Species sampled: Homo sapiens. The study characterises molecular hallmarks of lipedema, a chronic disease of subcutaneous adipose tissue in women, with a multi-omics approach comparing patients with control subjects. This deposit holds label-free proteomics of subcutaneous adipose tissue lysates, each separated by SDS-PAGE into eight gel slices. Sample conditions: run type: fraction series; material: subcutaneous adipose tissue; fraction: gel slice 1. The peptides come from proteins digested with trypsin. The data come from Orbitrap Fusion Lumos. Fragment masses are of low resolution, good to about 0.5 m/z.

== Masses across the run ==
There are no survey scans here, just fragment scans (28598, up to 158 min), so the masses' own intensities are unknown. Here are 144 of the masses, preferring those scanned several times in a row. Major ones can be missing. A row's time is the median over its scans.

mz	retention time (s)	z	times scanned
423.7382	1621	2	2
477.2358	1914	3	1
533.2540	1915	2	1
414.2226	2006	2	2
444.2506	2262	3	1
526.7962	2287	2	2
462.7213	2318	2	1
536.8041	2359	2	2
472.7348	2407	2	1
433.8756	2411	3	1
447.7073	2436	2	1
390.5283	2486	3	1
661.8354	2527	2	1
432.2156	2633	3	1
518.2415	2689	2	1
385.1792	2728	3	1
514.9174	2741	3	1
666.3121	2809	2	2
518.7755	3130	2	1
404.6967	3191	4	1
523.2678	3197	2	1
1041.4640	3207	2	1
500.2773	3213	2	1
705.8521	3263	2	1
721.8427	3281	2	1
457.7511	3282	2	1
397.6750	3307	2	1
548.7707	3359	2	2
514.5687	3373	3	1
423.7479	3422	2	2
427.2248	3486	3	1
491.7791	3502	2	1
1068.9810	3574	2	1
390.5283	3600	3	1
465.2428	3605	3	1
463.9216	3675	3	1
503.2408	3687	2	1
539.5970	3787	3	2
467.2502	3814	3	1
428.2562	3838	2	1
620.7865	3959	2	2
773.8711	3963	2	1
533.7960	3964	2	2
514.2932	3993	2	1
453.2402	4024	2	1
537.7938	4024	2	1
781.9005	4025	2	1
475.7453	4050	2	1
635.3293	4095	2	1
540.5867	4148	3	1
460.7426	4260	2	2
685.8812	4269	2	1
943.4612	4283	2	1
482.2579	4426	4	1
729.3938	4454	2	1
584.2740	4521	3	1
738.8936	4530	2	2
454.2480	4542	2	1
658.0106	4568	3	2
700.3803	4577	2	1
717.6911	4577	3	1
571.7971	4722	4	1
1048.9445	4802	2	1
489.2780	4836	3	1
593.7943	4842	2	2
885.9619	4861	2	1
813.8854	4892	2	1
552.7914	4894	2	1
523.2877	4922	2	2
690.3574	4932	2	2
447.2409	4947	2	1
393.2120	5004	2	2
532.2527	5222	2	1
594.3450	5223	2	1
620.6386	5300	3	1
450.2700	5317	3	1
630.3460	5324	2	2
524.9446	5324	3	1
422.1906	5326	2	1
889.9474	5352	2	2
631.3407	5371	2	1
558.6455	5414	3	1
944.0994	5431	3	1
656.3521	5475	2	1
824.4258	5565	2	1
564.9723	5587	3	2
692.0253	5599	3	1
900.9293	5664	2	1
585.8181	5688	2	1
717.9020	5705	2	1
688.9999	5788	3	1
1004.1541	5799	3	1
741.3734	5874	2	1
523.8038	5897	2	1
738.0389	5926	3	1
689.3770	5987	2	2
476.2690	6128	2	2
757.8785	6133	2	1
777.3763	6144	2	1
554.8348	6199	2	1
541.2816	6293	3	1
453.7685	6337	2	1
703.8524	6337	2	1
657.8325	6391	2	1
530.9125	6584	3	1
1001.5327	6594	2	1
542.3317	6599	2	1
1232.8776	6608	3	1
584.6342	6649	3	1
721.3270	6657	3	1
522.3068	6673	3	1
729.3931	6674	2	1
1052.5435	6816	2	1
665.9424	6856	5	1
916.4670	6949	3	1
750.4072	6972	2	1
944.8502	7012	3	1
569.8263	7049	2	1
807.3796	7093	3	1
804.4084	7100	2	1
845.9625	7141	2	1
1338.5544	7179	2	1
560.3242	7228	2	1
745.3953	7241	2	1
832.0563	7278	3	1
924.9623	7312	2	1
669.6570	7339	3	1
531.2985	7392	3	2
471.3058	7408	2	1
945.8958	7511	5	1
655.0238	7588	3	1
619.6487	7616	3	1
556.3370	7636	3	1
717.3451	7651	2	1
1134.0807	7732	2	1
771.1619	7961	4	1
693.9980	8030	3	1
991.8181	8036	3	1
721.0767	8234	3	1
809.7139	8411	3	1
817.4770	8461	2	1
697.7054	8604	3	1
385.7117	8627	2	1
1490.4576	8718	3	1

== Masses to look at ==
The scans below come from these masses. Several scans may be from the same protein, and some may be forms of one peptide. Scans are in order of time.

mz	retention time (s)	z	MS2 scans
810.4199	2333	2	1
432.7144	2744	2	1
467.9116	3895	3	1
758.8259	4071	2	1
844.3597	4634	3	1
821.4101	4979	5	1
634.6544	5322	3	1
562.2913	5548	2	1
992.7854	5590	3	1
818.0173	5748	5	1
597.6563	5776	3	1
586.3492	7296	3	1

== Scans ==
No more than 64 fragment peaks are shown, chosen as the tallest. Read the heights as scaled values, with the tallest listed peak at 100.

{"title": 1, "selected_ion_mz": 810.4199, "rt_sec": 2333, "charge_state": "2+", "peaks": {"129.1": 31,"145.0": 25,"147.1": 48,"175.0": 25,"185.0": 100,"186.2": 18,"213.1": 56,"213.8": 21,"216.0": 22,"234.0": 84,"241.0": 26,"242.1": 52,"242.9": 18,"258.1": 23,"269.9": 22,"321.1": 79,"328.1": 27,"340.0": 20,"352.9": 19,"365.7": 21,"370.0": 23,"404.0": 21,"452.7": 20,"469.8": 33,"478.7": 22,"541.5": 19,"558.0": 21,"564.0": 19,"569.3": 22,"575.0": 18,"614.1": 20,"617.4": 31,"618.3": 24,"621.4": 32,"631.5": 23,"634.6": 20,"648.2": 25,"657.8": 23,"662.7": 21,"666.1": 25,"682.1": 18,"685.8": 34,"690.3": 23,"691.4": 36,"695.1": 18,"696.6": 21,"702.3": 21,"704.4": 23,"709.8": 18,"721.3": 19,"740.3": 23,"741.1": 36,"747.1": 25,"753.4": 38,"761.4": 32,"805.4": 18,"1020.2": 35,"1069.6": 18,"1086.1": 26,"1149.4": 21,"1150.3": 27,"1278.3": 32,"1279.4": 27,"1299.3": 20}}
Best match: VLQEESQNKEISSK via the M+1 peak (fairly confident); or RANAPPTPLPM[Oxidation]HSSK (doubtful)
The evidence is split between these peptides.
Fragment annotation (best match): 129.1: y(1)-H2O; 147.1: y(1); 185.0: a(2); 213.1: b(2); 216.0: y(2)-H2O; 234.0: y(2); 321.1: y(3); 691.4: y(6); 805.4: y(7); 1020.2: y(9); 1149.4: y(10); 1278.3: y(11); 1279.4: y(11) M+1

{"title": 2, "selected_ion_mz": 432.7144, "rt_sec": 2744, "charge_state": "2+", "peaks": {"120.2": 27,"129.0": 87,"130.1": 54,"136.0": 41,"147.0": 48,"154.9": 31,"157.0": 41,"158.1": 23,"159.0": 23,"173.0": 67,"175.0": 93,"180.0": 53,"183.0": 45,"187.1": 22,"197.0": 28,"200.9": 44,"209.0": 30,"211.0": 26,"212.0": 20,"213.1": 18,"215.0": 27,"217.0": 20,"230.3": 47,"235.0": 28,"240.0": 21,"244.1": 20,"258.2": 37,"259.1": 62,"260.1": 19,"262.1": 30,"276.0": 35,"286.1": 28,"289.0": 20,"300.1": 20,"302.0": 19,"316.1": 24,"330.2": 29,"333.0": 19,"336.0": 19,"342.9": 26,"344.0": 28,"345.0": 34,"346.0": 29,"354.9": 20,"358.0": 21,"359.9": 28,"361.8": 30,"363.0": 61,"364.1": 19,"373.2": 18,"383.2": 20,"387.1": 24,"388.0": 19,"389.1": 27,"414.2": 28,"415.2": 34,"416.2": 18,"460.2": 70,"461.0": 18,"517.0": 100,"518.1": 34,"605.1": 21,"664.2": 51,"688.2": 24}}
Best match: EAFGPSTR (confident)
Fragment annotation: 157.0: y(1)-H2O; 173.0: a(2); 175.0: y(1); 183.0: b(2)-H2O; 200.9: b(2); 259.1: y(5)^2+; 276.0: y(2); 363.0: y(3); 364.1: y(3) M+1; 387.1: b(4)-H2O; 460.2: y(4); 461.0: y(4) M+1; 517.0: y(5); 518.1: y(5) M+1; 664.2: y(6)

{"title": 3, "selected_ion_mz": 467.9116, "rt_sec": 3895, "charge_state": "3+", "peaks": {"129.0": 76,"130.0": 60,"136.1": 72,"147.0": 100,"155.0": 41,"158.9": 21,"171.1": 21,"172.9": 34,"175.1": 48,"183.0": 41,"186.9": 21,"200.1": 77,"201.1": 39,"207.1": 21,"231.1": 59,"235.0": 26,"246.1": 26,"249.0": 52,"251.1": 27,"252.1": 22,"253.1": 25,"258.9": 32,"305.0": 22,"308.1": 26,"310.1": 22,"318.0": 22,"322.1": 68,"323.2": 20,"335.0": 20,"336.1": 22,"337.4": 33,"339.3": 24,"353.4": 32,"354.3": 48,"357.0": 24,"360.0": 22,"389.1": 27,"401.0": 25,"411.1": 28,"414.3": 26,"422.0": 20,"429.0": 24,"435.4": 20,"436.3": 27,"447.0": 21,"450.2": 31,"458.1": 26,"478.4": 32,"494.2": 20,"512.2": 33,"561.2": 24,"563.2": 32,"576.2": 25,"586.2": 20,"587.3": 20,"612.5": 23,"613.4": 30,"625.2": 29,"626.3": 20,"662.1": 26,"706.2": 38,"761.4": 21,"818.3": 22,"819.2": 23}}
Best match: IDAM[Oxidation]HGVVGPYVK (leaning)
Fragment annotation: 136.1: imm Y; 147.0: y(1); 246.1: y(2); 447.0: b(4); 478.4: y(9)^2+; 563.2: y(5); 587.3: y(11)^2+; 761.4: y(7)

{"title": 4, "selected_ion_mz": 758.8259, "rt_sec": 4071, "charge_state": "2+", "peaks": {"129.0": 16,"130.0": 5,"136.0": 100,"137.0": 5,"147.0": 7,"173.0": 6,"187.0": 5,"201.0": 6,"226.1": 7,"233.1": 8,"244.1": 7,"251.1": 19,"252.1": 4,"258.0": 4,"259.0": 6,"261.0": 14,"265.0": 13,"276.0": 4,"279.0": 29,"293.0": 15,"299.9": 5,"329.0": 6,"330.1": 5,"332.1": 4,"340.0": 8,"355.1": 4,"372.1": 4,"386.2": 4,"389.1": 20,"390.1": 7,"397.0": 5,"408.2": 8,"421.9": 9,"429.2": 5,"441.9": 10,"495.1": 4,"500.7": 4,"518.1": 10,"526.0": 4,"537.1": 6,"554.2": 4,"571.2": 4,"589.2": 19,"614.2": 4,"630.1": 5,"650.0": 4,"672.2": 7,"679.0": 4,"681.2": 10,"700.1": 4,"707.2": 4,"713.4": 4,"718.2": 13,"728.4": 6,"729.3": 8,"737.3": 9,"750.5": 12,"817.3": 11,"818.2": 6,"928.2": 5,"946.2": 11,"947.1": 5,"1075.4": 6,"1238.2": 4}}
Best match: YDYEEVEAEGANK (confident)
Fragment annotation: 129.0: y(1)-H2O; 147.0: y(1); 244.1: y(2)-NH3; 251.1: a(2); 261.0: y(2); 279.0: b(2); 332.1: y(3); 372.1: y(4)-NH3; 389.1: y(4); 390.1: y(4) M+1; 441.9: b(3); 518.1: y(5); 589.2: y(6); 672.2: a(5); 700.1: b(5); 718.2: y(7); 750.5: parent-NH3^2+; 817.3: y(8); 818.2: y(8) M+1; 928.2: b(7); 946.2: y(9); 947.1: y(9) M+1; 1075.4: y(10)

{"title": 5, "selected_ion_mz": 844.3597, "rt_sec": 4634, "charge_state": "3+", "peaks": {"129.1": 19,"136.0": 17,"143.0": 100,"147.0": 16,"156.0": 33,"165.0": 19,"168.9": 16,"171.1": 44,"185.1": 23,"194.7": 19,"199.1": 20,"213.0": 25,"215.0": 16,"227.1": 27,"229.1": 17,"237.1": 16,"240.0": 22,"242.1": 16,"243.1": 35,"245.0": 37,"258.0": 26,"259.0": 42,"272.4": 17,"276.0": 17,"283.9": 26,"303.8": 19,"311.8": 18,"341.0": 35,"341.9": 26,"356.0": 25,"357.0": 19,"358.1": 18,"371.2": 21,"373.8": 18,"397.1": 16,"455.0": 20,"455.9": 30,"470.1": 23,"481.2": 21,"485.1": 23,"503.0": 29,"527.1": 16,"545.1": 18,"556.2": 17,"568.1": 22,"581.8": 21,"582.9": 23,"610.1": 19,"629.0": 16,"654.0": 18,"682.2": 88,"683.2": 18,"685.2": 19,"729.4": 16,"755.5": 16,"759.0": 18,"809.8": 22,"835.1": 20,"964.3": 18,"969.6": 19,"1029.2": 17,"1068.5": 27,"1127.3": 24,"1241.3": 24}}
Best match: AVLEEDEEVTEEAEM[Oxidation]EPEDKGH (fairly confident)
Fragment annotation: 143.0: a(2); 156.0: y(1); 171.1: b(2); 213.0: y(2); 283.9: b(3); 341.0: y(3); 455.9: y(4); 568.1: y(5)-NH3; 682.2: y(6); 683.2: y(6) M+1; 759.0: y(13)^2+

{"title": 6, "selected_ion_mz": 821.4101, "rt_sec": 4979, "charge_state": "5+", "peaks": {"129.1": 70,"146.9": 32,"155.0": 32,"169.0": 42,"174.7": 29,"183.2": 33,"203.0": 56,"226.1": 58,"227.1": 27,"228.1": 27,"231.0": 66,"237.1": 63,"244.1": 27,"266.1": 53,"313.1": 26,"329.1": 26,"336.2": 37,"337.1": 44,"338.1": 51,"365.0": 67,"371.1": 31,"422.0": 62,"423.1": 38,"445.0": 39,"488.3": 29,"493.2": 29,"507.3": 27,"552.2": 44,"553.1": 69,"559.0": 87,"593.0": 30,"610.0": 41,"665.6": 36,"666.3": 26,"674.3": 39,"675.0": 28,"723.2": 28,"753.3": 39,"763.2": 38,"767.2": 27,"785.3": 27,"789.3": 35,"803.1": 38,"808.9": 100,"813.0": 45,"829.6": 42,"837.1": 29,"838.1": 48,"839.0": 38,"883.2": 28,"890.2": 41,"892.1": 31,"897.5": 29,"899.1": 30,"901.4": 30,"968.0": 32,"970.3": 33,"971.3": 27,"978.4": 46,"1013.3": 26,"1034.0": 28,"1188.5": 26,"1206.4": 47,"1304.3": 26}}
Best match: VHVSEEGTEPEAM[Oxidation]LQ[Deamidated]VLGPKPALPAGTEDTAKEDAANRK (doubtful); or VHVSEEGTEPEAM[Oxidation]LQVLGPKPALPAGTEDTAKEDAANRK via the M+1 peak (doubtful)
A deamidated peptide is hard to tell from a heavier isotope of the unmodified one.
Fragment annotation (best match): 129.1: y(1)-H2O; 146.9: y(1); 237.1: b(2); 336.2: b(3); 488.3: y(4); 552.2: b(5); 559.0: y(5); 674.3: y(6); 785.3: y(7)-H2O; 803.1: y(7); 978.4: y(19)^2+

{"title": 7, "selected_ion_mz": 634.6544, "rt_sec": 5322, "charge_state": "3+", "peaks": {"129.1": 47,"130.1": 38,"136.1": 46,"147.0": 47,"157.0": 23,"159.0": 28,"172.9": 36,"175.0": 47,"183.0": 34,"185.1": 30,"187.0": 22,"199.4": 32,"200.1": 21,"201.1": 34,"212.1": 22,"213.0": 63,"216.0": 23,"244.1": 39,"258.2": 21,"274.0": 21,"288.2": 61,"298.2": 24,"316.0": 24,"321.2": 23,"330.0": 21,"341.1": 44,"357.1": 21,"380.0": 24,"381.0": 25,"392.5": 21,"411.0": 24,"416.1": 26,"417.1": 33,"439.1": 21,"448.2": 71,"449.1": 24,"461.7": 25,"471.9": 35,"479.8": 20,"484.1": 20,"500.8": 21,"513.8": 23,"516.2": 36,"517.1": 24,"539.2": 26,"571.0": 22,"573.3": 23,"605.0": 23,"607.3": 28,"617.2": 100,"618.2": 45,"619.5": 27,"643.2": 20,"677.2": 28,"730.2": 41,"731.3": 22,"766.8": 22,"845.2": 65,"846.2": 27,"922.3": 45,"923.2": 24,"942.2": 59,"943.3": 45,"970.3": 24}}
Best match: KDENSIN[Deamidated]GTPDITVEIR (fairly confident); or KDEN[Deamidated]SINGTPDITVEIR (doubtful)
The doubt is over which residue is modified.
Fragment annotation (best match): 157.0: y(1)-H2O; 175.0: y(1); 187.0: b(3)^2+; 216.0: a(2); 244.1: b(2) or b(4)^2+; 288.2: y(2); 417.1: y(3); 471.9: y(8)^2+; 516.2: y(4); 617.2: y(5); 618.2: y(5) M+1; 643.2: b(12)^2+; 730.2: y(6); 731.3: y(6) M+1; 845.2: y(7); 846.2: y(7) M+1; 942.2: y(8); 943.3: y(8) M+1

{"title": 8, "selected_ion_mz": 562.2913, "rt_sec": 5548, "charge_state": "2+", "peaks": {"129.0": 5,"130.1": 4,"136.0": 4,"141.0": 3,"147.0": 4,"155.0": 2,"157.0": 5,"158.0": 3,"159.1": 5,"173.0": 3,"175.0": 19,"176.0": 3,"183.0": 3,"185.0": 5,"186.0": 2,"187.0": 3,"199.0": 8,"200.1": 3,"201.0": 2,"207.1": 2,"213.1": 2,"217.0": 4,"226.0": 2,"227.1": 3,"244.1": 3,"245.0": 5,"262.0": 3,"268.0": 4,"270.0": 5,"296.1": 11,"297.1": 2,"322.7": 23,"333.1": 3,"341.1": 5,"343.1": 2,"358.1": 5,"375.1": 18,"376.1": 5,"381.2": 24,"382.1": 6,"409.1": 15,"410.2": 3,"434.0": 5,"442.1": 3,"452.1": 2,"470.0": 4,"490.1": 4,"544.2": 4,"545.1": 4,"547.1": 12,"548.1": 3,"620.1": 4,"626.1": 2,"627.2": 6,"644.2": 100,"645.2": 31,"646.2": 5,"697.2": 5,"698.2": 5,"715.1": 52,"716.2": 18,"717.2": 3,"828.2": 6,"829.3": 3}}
Best match: [Gln->pyro-Glu]-QALIAPGDAER (confident)
Fragment annotation: 155.0: a(2); 157.0: y(1)-H2O; 175.0: y(1); 183.0: b(2); 268.0: a(3); 296.1: b(3); 322.7: y(6)^2+; 375.1: y(3); 376.1: y(3) M+1; 381.2: a(4); 409.1: b(4); 410.2: b(4) M+1; 452.1: a(5); 490.1: y(4); 547.1: y(5); 548.1: y(5) M+1; 627.2: y(6)-NH3; 644.2: y(6); 645.2: y(6) M+1; 697.2: y(7)-H2O; 698.2: y(7)-NH3; 715.1: y(7); 716.2: y(7) M+1

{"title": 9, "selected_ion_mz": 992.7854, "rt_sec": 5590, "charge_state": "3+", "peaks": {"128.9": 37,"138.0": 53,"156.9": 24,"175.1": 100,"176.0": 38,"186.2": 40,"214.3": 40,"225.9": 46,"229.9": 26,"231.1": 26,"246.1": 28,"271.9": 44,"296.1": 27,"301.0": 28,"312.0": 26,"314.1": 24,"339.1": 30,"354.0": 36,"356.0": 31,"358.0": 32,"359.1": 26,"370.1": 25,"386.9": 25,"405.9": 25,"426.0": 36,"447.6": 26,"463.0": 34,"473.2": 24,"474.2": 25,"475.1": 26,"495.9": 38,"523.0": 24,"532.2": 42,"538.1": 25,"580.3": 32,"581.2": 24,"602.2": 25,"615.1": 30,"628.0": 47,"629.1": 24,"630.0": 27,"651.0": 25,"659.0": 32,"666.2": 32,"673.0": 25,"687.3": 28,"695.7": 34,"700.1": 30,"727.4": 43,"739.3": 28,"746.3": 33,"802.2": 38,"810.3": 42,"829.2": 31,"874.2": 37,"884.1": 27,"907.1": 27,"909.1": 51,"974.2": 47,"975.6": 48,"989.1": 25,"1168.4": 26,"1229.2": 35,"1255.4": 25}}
Best match: SGSSGPETFNVGSMPSPQQQVM[Oxidation]VGQMHR (leaning); or SGSSGPETFNVGSM[Oxidation]PSPQQQVMVGQMHR (doubtful)
The doubt is over which residue is modified.
Fragment annotation (best match): 156.9: y(1)-H2O or y(2)^2+; 175.1: y(1); 301.0: b(4)-H2O; 312.0: y(2); 602.2: b(7); 615.1: y(10)^2+; 628.0: y(5); 629.1: y(5) M+1; 727.4: y(6); 810.3: b(17)^2+; 874.2: y(7); 1229.2: y(10)

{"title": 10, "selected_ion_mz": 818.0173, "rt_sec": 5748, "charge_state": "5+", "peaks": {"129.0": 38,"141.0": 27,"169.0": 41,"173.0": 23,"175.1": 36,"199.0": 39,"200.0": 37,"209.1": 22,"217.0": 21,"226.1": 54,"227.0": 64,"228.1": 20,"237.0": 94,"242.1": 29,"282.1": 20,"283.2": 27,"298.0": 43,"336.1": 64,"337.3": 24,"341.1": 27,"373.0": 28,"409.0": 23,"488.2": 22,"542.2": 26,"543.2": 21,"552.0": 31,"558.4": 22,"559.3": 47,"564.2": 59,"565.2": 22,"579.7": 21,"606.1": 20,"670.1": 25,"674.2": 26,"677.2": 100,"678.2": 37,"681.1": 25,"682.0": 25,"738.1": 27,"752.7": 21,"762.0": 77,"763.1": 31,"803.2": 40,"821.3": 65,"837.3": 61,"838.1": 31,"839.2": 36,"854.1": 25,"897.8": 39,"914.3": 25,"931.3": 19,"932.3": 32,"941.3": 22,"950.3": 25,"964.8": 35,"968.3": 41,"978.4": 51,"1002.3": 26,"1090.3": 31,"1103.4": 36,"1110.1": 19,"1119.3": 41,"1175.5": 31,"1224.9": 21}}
Best match: VHVSEEGTEPEAMLQVLGPKPALPAGTEDTAKEDAANRK (confident)
Fragment annotation: 129.0: y(1)-H2O; 169.0: b(3)^2+; 209.1: y(3)^2+ or a(2); 237.0: b(2); 336.1: b(3); 341.1: b(6)^2+; 488.2: y(4); 542.2: y(5)-NH3; 552.0: b(5); 559.3: y(5); 674.2: y(6); 681.1: b(6); 738.1: b(7); 803.2: y(7); 821.3: b(8)-H2O; 837.3: y(16)^2+ or b(24)^3+; 839.2: b(8); 914.3: y(8)-NH3 or b(27)^3+; 931.3: y(8); 941.3: y(27)^3+; 950.3: b(9)-H2O; 964.8: y(28)^3+; 968.3: b(9); 978.4: y(19)^2+; 1002.3: y(9) or b(19)^2+; 1090.3: y(21)^2+; 1103.4: y(10); 1110.1: y(22)-H2O^2+; 1119.3: y(22)^2+; 1175.5: y(23)^2+; 1224.9: y(24)^2+

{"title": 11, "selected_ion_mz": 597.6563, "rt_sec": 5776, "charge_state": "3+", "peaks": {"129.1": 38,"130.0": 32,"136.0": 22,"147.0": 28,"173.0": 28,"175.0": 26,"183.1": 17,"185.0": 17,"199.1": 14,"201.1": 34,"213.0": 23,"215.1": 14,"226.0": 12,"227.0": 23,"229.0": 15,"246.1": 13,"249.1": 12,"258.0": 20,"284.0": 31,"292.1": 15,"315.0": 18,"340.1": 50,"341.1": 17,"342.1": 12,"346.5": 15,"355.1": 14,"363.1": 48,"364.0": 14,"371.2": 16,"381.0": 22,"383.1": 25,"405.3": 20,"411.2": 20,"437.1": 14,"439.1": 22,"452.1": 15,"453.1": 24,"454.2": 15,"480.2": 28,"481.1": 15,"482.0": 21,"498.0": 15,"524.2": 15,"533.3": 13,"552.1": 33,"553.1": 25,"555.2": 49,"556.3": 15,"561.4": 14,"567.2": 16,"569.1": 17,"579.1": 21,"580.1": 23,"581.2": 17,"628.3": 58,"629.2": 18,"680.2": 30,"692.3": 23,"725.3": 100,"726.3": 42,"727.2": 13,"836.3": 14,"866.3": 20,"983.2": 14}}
Best match: IPELVQEGAEPPEGVVK (confident)
Fragment annotation: 129.1: y(1)-H2O; 147.0: y(1); 183.1: a(2); 246.1: y(2); 340.1: b(3); 363.1: y(7)^2+; 453.1: b(4); 552.1: b(5); 628.3: y(6); 629.2: y(6) M+1; 680.2: b(6); 725.3: y(7); 866.3: b(8)

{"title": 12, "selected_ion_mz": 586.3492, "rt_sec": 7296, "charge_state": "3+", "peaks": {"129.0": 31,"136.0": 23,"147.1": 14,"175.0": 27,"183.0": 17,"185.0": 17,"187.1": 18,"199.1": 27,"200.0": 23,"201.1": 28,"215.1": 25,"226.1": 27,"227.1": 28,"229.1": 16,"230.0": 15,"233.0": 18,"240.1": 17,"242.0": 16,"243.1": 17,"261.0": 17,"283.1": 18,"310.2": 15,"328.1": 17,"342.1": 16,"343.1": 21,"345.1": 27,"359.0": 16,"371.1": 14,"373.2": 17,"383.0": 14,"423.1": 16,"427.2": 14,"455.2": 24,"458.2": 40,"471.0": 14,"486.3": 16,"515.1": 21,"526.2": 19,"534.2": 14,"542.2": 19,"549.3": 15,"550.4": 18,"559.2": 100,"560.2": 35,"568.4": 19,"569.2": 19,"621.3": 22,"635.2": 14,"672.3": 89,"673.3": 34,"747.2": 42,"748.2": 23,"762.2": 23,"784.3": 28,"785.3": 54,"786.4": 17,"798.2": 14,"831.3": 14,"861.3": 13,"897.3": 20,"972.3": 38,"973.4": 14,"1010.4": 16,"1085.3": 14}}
Best match: IKTQEFPQILTLIGR (confident)
Fragment annotation: 175.0: y(1); 242.0: b(2); 343.1: b(3); 345.1: y(3); 423.1: b(7)^2+; 458.2: y(4); 534.2: b(9)-H2O^2+; 542.2: y(5)-NH3; 559.2: y(5); 560.2: y(5) M+1; 672.3: y(6); 673.3: y(6) M+1; 747.2: b(6); 748.2: b(6) M+1; 785.3: y(7); 786.4: y(7) M+1; 972.3: b(8); 973.4: b(8) M+1; 1010.4: y(9)

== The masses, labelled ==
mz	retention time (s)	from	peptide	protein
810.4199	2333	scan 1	VLQEESQNKEISSK via the M+1 peak	SPTA1
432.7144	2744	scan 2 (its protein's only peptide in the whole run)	EAFGPSTR	KEL (rests on one peptide)
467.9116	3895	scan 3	IDAM[Oxidation]HGVVGPYVK (uncertain)	PGM1, if the peptide is right
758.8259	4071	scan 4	YDYEEVEAEGANK	PGM1
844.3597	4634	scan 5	AVLEEDEEVTEEAEM[Oxidation]EPEDKGH	TUBB1
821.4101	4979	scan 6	VHVSEEGTEPEAM[Oxidation]LQ[Deamidated]VLGPKPALPAGTEDTAKEDAANRK (only a guess)	GSN, if the peptide is right
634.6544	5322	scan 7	KDENSIN[Deamidated]GTPDITVEIR (site uncertain)	AGL
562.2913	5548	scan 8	[Gln->pyro-Glu]-QALIAPGDAER	TLN2
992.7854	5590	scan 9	SGSSGPETFNVGSMPSPQQQVM[Oxidation]VGQMHR (site uncertain)	TLN2
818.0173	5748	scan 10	VHVSEEGTEPEAMLQVLGPKPALPAGTEDTAKEDAANRK	GSN
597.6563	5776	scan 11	IPELVQEGAEPPEGVVK	KANK4
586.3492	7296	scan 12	IKTQEFPQILTLIGR	ERAP1

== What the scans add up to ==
- Scans 8 and 9: 2 peptides of Talin-2 (TLN2, Q9Y4G6). These scans cover residues 458-485 and 1173-1183 of its 2542 residues.